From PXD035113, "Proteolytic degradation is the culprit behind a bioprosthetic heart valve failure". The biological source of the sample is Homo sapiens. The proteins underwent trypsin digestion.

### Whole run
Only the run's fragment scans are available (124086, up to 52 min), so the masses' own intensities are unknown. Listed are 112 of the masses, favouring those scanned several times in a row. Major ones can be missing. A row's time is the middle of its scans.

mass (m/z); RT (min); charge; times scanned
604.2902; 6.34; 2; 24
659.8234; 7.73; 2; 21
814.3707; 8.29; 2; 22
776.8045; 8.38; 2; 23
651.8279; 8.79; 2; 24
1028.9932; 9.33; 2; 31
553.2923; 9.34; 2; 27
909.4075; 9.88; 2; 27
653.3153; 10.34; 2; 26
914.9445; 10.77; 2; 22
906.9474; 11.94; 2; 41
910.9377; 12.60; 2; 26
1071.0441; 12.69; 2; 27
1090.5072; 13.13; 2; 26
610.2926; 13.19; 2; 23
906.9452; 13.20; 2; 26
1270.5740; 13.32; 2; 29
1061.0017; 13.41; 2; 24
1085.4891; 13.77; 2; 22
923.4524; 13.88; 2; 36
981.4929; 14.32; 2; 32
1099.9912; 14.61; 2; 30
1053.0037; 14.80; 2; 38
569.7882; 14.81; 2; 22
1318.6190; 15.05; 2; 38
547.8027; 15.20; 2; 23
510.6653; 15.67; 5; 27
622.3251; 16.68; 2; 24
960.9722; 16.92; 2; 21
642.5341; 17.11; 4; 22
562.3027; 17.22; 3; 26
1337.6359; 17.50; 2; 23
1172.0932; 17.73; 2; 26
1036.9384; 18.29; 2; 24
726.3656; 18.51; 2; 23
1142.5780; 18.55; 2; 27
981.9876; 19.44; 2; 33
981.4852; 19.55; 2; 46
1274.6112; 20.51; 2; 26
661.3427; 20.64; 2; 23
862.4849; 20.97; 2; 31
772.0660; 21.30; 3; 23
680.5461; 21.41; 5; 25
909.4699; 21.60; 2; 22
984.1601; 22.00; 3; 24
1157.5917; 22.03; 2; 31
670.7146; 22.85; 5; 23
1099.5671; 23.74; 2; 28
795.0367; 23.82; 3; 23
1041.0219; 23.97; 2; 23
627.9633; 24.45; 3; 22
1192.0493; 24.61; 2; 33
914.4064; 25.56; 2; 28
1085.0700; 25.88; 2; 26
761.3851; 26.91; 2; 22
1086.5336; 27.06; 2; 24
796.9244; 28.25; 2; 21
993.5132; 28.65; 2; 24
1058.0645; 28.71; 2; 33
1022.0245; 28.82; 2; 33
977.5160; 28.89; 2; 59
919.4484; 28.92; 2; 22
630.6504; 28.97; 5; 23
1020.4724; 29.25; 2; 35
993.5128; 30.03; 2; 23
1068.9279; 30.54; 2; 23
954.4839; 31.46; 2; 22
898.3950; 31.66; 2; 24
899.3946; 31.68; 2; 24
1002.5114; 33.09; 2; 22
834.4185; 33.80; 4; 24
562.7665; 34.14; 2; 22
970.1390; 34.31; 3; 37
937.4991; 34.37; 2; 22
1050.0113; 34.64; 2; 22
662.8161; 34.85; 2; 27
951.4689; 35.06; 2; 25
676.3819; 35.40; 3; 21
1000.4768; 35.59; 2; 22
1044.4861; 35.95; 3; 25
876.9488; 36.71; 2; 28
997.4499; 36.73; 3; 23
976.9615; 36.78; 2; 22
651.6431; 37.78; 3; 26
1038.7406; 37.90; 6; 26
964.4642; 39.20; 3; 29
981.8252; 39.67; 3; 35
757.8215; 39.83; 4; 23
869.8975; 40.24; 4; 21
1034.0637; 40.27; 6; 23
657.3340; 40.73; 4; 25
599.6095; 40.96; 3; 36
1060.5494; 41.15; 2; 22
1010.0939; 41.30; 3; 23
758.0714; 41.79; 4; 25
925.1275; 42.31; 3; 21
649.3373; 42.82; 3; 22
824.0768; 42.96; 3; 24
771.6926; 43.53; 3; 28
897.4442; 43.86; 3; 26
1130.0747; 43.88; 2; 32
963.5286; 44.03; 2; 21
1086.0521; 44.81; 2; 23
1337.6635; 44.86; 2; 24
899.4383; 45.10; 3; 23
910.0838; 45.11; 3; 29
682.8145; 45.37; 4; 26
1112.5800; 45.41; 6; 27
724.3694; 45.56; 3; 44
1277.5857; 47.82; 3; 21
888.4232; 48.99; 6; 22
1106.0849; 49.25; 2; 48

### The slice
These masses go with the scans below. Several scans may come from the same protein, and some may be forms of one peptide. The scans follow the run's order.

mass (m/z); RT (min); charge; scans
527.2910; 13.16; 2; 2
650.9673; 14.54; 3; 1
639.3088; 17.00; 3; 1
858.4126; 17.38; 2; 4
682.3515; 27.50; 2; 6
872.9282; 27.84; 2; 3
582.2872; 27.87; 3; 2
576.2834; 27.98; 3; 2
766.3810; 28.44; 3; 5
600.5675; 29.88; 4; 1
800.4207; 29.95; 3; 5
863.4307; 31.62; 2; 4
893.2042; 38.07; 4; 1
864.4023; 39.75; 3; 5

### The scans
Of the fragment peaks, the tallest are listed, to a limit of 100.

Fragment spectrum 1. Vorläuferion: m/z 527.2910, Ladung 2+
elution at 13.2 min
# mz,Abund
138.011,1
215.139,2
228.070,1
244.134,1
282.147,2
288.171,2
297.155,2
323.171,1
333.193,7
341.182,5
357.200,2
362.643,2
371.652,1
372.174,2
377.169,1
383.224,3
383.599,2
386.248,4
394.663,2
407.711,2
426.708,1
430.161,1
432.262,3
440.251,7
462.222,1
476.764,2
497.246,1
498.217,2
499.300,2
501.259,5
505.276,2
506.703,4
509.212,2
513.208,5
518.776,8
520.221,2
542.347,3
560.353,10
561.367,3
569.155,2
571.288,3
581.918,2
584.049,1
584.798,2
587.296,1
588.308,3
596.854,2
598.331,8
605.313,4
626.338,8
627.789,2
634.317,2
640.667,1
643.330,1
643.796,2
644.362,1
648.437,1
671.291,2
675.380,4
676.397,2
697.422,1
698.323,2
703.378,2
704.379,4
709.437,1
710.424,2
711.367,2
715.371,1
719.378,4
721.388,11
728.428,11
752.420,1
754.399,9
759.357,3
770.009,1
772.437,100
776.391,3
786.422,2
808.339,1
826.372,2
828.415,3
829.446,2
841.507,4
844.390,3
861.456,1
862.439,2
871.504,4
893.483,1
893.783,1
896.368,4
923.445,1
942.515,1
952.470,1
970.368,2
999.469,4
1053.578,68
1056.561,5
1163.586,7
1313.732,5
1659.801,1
Best match: (pyro)-QAVPDKVWK - high, 99%
Source protein: Cadherin-13 (CDH13, P55290)
What each peak is:
- y6, 772.437
- p, 1053.578
- b7, 721.388
- y4, 560.353
- p-NH3²⁺, 518.776
- internal-VPDK, 440.251
- y2, 333.193
- internal-PDK, 341.182
- y5, 675.380
- y7, 871.504
- y4-H2O, 542.347
- y3, 432.262
- b7-H2O, 703.378
- b3, 282.147

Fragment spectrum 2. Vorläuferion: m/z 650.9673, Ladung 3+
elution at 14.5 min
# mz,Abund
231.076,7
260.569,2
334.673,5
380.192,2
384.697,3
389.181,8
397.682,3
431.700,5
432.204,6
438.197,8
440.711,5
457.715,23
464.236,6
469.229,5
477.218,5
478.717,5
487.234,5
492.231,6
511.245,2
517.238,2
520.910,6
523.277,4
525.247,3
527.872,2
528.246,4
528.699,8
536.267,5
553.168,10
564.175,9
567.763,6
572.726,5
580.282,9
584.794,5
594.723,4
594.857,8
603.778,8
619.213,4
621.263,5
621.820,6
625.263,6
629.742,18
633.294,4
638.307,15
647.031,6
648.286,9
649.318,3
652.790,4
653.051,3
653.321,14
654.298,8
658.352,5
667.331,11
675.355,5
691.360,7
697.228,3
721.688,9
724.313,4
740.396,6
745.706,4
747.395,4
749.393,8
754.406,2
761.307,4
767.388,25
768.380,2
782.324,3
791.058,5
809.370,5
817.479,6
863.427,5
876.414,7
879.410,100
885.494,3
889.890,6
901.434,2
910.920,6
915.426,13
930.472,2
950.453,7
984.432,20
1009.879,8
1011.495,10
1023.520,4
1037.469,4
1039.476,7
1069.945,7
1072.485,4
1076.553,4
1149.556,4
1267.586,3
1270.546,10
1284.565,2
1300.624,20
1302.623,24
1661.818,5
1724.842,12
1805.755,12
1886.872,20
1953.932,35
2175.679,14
Best match: HTASAWLM(ox)SAPN(deam)SGPHNR - medium, 75%
Source protein: N-acetylmuramoyl-L-alanine amidase (PGLYRP2, Q96PD5), if the peptide is right
What each peak is:
- y8, 879.410
- b7, 767.388
- b8²⁺, 457.715
- y6, 667.331
- b6, 654.298
- y9, 950.453
- b9-H2O²⁺, 492.231
- y8-NH3²⁺, 431.700
- b10, 1072.485
- y10, 1037.469
- y4, 523.277
- y6-H2O, 649.318
- b12, 1284.565

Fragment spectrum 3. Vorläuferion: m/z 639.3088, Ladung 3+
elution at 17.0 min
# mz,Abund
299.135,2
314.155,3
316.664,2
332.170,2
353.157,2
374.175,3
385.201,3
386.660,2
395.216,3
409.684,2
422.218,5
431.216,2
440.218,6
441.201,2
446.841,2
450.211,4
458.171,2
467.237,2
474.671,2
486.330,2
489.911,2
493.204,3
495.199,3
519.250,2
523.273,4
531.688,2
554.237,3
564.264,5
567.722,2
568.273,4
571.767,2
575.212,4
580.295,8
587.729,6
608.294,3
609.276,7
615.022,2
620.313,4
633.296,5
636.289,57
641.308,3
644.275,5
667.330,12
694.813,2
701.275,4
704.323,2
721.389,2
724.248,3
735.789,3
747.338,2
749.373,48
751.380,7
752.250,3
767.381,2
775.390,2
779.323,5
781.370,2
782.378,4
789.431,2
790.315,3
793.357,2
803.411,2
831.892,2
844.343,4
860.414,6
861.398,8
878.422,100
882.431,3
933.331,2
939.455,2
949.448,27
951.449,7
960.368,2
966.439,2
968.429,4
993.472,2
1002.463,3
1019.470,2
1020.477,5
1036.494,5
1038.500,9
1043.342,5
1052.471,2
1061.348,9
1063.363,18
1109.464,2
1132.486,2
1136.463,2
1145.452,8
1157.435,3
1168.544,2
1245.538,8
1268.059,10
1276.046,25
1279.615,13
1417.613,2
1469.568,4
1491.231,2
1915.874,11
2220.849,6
Best match: HT(-h2o)ASAWLMSAPNSGPHNR - low, 50% / HTAS(-h2o)AWLMSAPNSGPHNR - very low, 35%
Source protein: N-acetylmuramoyl-L-alanine amidase (PGLYRP2, Q96PD5)
What each peak is (first sequence):
- y8, 878.422
- b6, 636.289
- b7, 749.373
- y6, 667.330
- y5, 580.295
- y8-NH3, 861.398
- y8-H2O, 860.414
- b10-H2O, 1020.477
- p-H2O³⁺, 633.296
- a5, 422.218
- y10, 1036.494
- y4, 523.273
- b5, 450.211
- b11²⁺, 568.273
- a6, 608.294
- y7, 781.370
- internal-PNS, 299.135
- y10-NH3, 1019.470

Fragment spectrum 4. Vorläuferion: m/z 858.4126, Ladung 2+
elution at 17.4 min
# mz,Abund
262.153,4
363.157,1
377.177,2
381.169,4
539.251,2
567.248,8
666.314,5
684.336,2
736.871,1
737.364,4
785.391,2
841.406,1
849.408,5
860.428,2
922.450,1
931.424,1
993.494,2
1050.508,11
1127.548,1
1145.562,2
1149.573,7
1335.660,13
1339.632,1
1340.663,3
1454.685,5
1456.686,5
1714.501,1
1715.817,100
Best match: GWHWVGAHTLGHN(deam)SR - high, 99%
Source protein: N-acetylmuramoyl-L-alanine amidase (PGLYRP2, Q96PD5)
What each peak is:
- p, 1715.817
- y12, 1335.660
- y10, 1050.508
- b4, 567.248
- y11, 1149.573
- p-H2O²⁺, 849.408
- b5, 666.314
- b13, 1454.685
- b3, 381.169
- y2, 262.153
- y7, 785.391
- y9, 993.494
- a4, 539.251
- y6, 684.336
- y3, 377.177
- b10, 1145.562
- b8, 931.424
- y13²⁺, 736.871
- b10-H2O, 1127.548
- y8, 922.450
- b12, 1339.632
- b3-H2O, 363.157

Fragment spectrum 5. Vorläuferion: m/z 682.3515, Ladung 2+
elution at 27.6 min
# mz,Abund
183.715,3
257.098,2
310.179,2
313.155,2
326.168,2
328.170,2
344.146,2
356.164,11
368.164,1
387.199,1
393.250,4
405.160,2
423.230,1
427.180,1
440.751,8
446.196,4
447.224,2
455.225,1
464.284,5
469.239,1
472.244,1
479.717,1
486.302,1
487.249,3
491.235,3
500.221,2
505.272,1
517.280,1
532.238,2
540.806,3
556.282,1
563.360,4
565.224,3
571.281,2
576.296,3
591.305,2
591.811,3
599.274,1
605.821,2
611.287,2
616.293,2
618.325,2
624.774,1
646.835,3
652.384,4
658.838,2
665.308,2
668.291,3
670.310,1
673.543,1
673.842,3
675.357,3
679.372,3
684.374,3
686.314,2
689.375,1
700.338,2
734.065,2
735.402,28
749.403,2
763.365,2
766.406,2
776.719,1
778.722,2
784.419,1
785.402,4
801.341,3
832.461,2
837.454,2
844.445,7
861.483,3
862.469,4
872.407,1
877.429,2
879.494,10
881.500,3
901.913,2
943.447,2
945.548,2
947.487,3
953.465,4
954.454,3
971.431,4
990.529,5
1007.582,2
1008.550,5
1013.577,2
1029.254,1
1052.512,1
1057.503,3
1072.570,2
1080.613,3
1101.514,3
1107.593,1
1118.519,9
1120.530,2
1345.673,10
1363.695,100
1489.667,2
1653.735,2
Best match: unidentified

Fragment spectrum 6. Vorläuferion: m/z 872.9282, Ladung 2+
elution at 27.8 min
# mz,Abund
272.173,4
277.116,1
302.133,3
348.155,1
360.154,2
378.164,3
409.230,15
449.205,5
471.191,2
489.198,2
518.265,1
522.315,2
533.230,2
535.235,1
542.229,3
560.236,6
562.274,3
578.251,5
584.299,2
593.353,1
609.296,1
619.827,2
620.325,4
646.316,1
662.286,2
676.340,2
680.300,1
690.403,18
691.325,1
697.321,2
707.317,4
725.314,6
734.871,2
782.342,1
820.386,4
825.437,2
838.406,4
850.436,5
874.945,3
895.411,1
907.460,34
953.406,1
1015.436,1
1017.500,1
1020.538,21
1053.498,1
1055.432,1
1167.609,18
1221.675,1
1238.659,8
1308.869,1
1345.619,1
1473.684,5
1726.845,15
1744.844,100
Best match: EFTEAFLGC(cam)PAIHPR - high, 99%
Source protein: N-acetylmuramoyl-L-alanine amidase (PGLYRP2, Q96PD5)
What each peak is:
- p, 1744.844
- y8, 907.460
- y9, 1020.538
- y10, 1167.609
- y6, 690.403
- y3, 409.230
- y11, 1238.659
- b6, 725.314
- b5-H2O, 560.236
- b5, 578.251
- y7, 850.436
- internal-FTEA, 449.205
- b13, 1473.684
- y2, 272.173
- b7-H2O, 820.386
- b7, 838.406
- y11²⁺ iso1, 620.325
- internal-TEA, 302.133
- b3, 378.164
- y11²⁺, 619.827
- y13²⁺, 734.871
- y10²⁺, 584.299
- b3-H2O, 360.154
- b4-H2O, 489.198
- y4, 522.315
- a6, 697.321
- b8, 895.411
- internal-EAF, 348.155
- b2, 277.116
- y5, 593.353

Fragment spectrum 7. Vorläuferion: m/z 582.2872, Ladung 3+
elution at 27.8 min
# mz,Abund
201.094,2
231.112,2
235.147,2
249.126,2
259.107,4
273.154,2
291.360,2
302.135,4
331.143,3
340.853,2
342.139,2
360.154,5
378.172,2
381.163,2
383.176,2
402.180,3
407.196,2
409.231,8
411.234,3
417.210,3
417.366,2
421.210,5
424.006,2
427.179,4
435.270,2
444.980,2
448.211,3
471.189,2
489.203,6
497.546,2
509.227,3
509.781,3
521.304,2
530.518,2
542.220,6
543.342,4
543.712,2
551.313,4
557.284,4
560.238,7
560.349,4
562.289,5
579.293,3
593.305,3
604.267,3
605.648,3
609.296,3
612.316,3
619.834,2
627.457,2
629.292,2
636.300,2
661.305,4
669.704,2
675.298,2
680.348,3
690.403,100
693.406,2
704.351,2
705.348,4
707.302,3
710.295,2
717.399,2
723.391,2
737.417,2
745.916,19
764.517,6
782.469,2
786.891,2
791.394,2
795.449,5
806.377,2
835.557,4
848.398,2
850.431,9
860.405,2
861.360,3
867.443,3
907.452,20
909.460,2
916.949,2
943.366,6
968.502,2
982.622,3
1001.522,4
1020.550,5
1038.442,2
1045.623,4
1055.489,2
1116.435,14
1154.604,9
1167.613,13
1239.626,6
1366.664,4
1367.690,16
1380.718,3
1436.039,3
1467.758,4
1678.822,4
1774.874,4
The same neutral mass as scan 6, in a different charge state and at about the same time. Recurring here: scan 6's b3, y3, y6, y7, y8, y9, y10 and y11²⁺.
Best match: EFTEAFLGC(cam)PAIHPR - high, 99%
Source protein: N-acetylmuramoyl-L-alanine amidase (PGLYRP2, Q96PD5)
What each peak is:
- y6, 690.403
- y8, 907.452
- y12, 1367.690
- y10, 1167.613
- y7, 850.431
- y3, 409.231
- b5-H2O, 560.238
- b4-H2O, 489.203
- y9, 1020.550
- b3-H2O, 360.154
- internal-TEA, 302.135
- b2-H2O, 259.107
- y7-NH3²⁺, 417.210
- b6-H2O, 707.302
- internal-LGC(cam), 331.143
- y11²⁺, 619.834
- a2, 249.126
- b3, 378.172

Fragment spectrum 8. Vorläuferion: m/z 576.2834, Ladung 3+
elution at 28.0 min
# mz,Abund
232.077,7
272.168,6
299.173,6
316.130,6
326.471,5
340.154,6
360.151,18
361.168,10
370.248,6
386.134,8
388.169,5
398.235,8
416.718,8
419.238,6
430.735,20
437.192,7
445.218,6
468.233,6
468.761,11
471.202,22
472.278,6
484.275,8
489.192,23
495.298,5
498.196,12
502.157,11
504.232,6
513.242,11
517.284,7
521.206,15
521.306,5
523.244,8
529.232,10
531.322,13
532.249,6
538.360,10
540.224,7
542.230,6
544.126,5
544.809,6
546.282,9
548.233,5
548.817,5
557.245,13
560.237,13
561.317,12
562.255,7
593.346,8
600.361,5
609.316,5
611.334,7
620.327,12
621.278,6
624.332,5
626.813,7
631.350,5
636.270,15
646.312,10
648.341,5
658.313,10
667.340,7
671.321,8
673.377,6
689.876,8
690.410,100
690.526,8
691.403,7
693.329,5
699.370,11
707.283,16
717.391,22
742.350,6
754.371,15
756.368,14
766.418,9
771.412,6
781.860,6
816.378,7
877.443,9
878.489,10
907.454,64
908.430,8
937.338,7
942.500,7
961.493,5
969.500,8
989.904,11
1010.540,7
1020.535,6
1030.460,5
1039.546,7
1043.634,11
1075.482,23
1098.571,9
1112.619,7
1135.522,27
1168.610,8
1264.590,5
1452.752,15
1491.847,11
Against scan 7, the neutral mass is about 18.01 Da lighter. The peaks in common include scan 7's y6, y8 and y9. Shifted by that mass: scan 7's b3 to 360.151.
Best match: (pyro)-EFTEAFLGC(cam)PAIHPR - medium, 65%
Source protein: N-acetylmuramoyl-L-alanine amidase (PGLYRP2, Q96PD5), if the peptide is right
What each peak is:
- y6, 690.410
- y8, 907.454
- b4, 489.192
- b3, 360.151
- b5, 560.237
- y5, 593.346
- internal-PAIH, 419.238
- b5-H2O, 542.230
- y6-NH3, 673.377
- y9, 1020.535
- y2, 272.168

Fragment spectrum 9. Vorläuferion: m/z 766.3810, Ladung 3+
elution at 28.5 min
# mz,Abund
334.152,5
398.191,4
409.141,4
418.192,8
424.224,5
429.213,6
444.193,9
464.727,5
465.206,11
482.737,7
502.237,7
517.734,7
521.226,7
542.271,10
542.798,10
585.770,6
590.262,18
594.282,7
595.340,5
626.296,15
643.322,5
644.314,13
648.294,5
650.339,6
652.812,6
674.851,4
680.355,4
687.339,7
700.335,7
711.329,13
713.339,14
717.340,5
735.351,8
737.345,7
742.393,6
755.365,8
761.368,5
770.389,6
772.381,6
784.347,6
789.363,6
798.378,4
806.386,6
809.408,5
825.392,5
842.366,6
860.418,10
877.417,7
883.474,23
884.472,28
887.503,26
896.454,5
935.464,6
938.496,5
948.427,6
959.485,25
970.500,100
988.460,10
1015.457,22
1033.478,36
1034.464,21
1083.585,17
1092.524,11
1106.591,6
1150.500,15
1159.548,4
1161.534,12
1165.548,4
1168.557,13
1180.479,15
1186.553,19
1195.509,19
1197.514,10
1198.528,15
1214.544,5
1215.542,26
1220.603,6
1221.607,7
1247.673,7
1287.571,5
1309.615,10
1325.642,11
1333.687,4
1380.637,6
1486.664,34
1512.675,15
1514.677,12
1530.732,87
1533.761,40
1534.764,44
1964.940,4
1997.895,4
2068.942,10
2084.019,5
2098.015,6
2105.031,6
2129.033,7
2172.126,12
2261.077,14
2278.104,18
Best match: QSNNKYAASSYLSLT(-h2o)PEQWK - very low, 35%
Source protein: Immunoglobulin lambda constant 2 (IGLC2, P0DOY2) (or a close relative), if the peptide is right
What each peak is:
- y8, 970.500
- b10-H2O, 1033.478
- y7, 883.474
- b10-NH3, 1034.464
- a11, 1186.553
- y9, 1083.585
- b11-NH3 iso1, 1198.528
- b12-H2O, 1309.615
- b11-NH3, 1197.514
- internal-EQW, 444.193
- b14-H2O²⁺, 755.365
- b6, 735.351
- b8, 877.417
- b9²⁺, 482.737
- y5, 687.339
- b10-NH3²⁺, 517.734
- b7-NH3, 789.363
- b7, 806.386
- y6, 770.389
- b11, 1214.544
- b6-H2O, 717.340
- y11, 1333.687
- b18, 1964.940

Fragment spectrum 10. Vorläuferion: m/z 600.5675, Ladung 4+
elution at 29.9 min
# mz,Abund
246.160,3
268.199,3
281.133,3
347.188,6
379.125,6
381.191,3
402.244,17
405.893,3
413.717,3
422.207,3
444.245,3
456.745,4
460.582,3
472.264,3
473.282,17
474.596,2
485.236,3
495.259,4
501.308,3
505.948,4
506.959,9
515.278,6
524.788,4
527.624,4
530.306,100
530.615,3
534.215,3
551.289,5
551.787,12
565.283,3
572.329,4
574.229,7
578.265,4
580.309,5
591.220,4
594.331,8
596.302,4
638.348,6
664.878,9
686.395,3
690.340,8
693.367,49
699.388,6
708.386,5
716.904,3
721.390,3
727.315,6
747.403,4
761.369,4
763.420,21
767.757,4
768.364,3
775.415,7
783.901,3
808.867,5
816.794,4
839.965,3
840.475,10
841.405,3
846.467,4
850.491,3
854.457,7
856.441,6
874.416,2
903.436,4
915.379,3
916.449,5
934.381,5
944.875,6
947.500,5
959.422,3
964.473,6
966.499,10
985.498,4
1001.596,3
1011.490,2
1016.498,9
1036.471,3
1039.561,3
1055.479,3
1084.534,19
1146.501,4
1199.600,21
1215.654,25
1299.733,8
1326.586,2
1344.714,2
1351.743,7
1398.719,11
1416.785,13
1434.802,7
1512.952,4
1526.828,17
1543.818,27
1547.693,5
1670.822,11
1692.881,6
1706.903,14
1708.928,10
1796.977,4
Best match: TPEPRPSLSHLLSQYYGAGVAR - fairly high, 90%
Source protein: N-acetylmuramoyl-L-alanine amidase (PGLYRP2, Q96PD5)
What each peak is:
- y6, 530.306
- y7, 693.367
- b14, 1543.818
- b11, 1215.654
- b14-H2O²⁺, 763.420
- b10-H2O, 1084.534
- y4, 402.244
- y5, 473.282
- b15, 1706.903
- b10²⁺, 551.787
- b13-NH3, 1398.719
- b12²⁺, 664.878
- b14³⁺, 515.278
- b13-H2O²⁺, 699.388
- y8, 856.441
- y7²⁺, 347.188
- b13²⁺, 708.386
- b9-H2O, 947.500
- p-NH3⁴⁺, 596.302
- b11³⁺, 405.893
- y2, 246.160

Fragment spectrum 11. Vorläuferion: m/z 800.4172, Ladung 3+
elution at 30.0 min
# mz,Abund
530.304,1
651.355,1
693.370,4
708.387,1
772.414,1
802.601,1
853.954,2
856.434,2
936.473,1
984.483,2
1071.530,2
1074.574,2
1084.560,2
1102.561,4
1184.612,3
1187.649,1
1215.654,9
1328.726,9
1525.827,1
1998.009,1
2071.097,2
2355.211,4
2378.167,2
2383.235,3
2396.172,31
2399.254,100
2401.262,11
The same neutral mass as scan 10, at another charge and at about the same time. Recurring here: scan 10's b11, b13²⁺, y6, y7 and y8.
Best match: TPEPRPSLSHLLSQYYGAGVAR - fairly high, 90%
Source protein: N-acetylmuramoyl-L-alanine amidase (PGLYRP2, Q96PD5)
What each peak is:
- p, 2399.254
- b12, 1328.726
- b11, 1215.654
- b10, 1102.561
- y7, 693.370
- y11, 1184.612
- y8, 856.434
- y10, 1071.530
- a10, 1074.574
- y9, 984.483
- b15²⁺, 853.954
- b10-H2O, 1084.560
- a11, 1187.649
- b14-H2O, 1525.827
- y6, 530.304
- b18, 1998.009
- b13²⁺, 708.387
- b14²⁺, 772.414

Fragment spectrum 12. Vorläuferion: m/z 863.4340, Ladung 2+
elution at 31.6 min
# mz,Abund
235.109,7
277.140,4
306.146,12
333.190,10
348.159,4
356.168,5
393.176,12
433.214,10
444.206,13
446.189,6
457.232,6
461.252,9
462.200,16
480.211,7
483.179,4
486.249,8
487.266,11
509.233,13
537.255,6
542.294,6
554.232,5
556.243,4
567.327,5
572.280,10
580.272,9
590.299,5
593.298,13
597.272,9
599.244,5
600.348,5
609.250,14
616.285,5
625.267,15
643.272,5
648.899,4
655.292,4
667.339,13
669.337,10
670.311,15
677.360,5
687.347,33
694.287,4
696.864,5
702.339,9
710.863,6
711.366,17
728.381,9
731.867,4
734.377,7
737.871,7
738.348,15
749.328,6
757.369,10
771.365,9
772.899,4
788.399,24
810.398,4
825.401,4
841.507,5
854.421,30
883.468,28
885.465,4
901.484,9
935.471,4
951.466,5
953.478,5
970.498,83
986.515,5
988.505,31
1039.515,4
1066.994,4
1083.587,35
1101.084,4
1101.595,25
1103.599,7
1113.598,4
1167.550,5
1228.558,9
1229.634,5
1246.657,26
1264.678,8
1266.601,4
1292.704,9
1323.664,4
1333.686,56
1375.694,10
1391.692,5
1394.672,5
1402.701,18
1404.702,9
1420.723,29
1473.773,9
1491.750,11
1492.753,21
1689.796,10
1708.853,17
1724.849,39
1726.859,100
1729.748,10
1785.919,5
Best match: YAASSYLS(-h2o)LTPEQWK - fairly high, 85%
Source protein: Immunoglobulin lambda constant 2 (IGLC2, P0DOY2) (or a close relative)
What each peak is:
- y8, 970.498
- y11, 1333.686
- y9, 1083.587
- y5, 687.347
- p-H2O²⁺, 854.421
- y12, 1420.723
- y7-H2O, 883.468
- y10, 1246.657
- y6, 788.399
- y12-H2O, 1402.701
- b5-H2O, 462.200
- b7-H2O, 738.348
- y5-NH3, 670.311
- b6-H2O, 625.267
- y11²⁺, 667.339
- b4, 393.176
- b3, 306.146
- y13, 1491.750
- y4-H2O, 572.280
- y2, 333.190
- y5-H2O, 669.337
- y7, 901.484
- y3, 461.252
- y6-NH3, 771.365
- y12-NH3²⁺, 702.339
- b2, 235.109
- y13-NH3²⁺, 737.871
- b5, 480.211
- y9²⁺, 542.294
- y12²⁺, 710.863
- b6, 643.272
- y8-NH3, 953.478
- y10-NH3, 1229.634
- y4, 590.299
- y14-H2O²⁺, 772.899
- b10, 1039.515

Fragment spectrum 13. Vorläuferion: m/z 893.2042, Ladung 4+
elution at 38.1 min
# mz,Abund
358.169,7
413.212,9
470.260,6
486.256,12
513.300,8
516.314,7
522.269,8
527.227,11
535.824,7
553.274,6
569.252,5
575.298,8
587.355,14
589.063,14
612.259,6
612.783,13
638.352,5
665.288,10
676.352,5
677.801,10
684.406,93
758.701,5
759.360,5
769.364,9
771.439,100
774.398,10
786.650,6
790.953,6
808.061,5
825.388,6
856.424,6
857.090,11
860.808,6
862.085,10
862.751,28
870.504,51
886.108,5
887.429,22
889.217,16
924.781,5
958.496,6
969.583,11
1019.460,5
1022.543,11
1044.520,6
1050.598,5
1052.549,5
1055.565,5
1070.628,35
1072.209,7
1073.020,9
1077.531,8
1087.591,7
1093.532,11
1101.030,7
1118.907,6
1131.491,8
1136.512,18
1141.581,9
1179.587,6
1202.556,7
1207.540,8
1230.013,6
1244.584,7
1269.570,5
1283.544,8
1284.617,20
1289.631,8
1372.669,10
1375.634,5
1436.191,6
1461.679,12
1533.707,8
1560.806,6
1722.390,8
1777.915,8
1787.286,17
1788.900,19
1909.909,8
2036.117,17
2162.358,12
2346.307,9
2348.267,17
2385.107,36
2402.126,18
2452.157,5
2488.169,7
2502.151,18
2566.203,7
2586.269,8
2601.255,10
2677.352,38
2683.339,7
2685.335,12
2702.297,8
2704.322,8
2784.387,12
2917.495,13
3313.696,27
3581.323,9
Best match: (pyro)-QQTPDKPSPNM(ox)FYIDPEKGDIVTVVSPALLDR - low, 60%
Source protein: Cadherin-13 (CDH13, P55290), if the peptide is right
What each peak is:
- y7, 771.439
- y6, 684.406
- y8, 870.504
- y10, 1070.628
- y30-NH3, 3313.696
- y5, 587.355
- y9, 969.583
- b23, 2601.255
- b13, 1533.707
- y4, 516.314
- y10²⁺, 535.824

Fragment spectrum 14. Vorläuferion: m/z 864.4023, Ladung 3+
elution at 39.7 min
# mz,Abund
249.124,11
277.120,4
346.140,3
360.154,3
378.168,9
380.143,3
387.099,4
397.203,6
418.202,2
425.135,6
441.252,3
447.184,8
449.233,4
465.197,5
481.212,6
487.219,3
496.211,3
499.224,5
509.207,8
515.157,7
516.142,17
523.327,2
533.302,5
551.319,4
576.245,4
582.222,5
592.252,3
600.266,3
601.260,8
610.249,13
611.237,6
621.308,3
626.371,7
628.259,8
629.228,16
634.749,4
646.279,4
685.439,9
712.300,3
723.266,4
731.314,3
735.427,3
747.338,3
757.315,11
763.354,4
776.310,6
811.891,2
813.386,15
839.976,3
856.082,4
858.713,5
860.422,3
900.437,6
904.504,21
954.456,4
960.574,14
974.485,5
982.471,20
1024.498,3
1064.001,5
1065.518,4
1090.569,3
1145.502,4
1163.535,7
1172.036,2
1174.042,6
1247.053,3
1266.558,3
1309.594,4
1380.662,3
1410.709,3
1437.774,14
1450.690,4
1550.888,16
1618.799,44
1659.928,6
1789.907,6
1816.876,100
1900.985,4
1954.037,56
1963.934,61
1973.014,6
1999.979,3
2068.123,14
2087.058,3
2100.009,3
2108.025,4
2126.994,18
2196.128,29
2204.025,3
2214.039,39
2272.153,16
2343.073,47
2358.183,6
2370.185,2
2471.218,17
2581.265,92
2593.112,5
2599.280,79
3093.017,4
Best match: TFESYFPTPAALC(cam)EGLWSHSYK - high, 99%
Source protein: Folate receptor beta (FOLR2, P14207)
What each peak is:
- y16, 1816.876
- y17, 1963.934
- y20, 2343.073
- y14, 1618.799
- y19, 2214.039
- y17²⁺, 982.471
- y18, 2126.994
- b5-H2O, 610.249
- b2, 249.124
- b6-H2O, 757.315
- b3, 378.168
- b5, 628.259
- b4-H2O, 447.184
- y20-NH3²⁺, 1163.535
- y16-NH3²⁺, 900.437
- y3, 397.203
- p-NH3³⁺, 858.713
- b4, 465.197
- y18²⁺, 1064.001
- internal-PTPAAL, 551.319
- y12, 1450.690
- y15²⁺, 860.422
- a5, 600.266
- y5, 621.308
- internal-ESY, 380.143
- b3-H2O, 360.154
- y10, 1266.558
- y20²⁺, 1172.036

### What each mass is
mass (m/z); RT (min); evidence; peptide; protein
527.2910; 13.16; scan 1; (pyro)-QAVPDKVWK; CDH13
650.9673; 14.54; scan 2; HTASAWLM(ox)SAPN(deam)SGPHNR (uncertain); PGLYRP2, if the peptide is right
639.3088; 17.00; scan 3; HT(-h2o)ASAWLMSAPNSGPHNR (site uncertain); PGLYRP2
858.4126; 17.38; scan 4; GWHWVGAHTLGHN(deam)SR; PGLYRP2
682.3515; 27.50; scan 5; not assigned; -
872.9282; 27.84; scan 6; EFTEAFLGC(cam)PAIHPR; PGLYRP2
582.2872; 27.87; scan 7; EFTEAFLGC(cam)PAIHPR; PGLYRP2
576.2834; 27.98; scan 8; (pyro)-EFTEAFLGC(cam)PAIHPR (uncertain); PGLYRP2, if the peptide is right
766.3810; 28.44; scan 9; QSNNKYAASSYLSLT(-h2o)PEQWK (only a guess); IGLC2 (or a close relative), if the peptide is right
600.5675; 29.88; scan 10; TPEPRPSLSHLLSQYYGAGVAR; PGLYRP2
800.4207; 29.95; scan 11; TPEPRPSLSHLLSQYYGAGVAR; PGLYRP2
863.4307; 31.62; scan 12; YAASSYLS(-h2o)LTPEQWK; IGLC2 (or a close relative)
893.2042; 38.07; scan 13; (pyro)-QQTPDKPSPNM(ox)FYIDPEKGDIVTVVSPALLDR (uncertain); CDH13, if the peptide is right
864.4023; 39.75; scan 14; TFESYFPTPAALC(cam)EGLWSHSYK; FOLR2

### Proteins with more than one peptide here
- Scans 3, 4, 6, 7, 10 and 11: 4 peptides of N-acetylmuramoyl-L-alanine amidase (PGLYRP2, Q96PD5). These scans cover residues 48-65, 289-310, 371-385 and 462-476 of its 576 residues. Scans 2 and 8 may belong here too.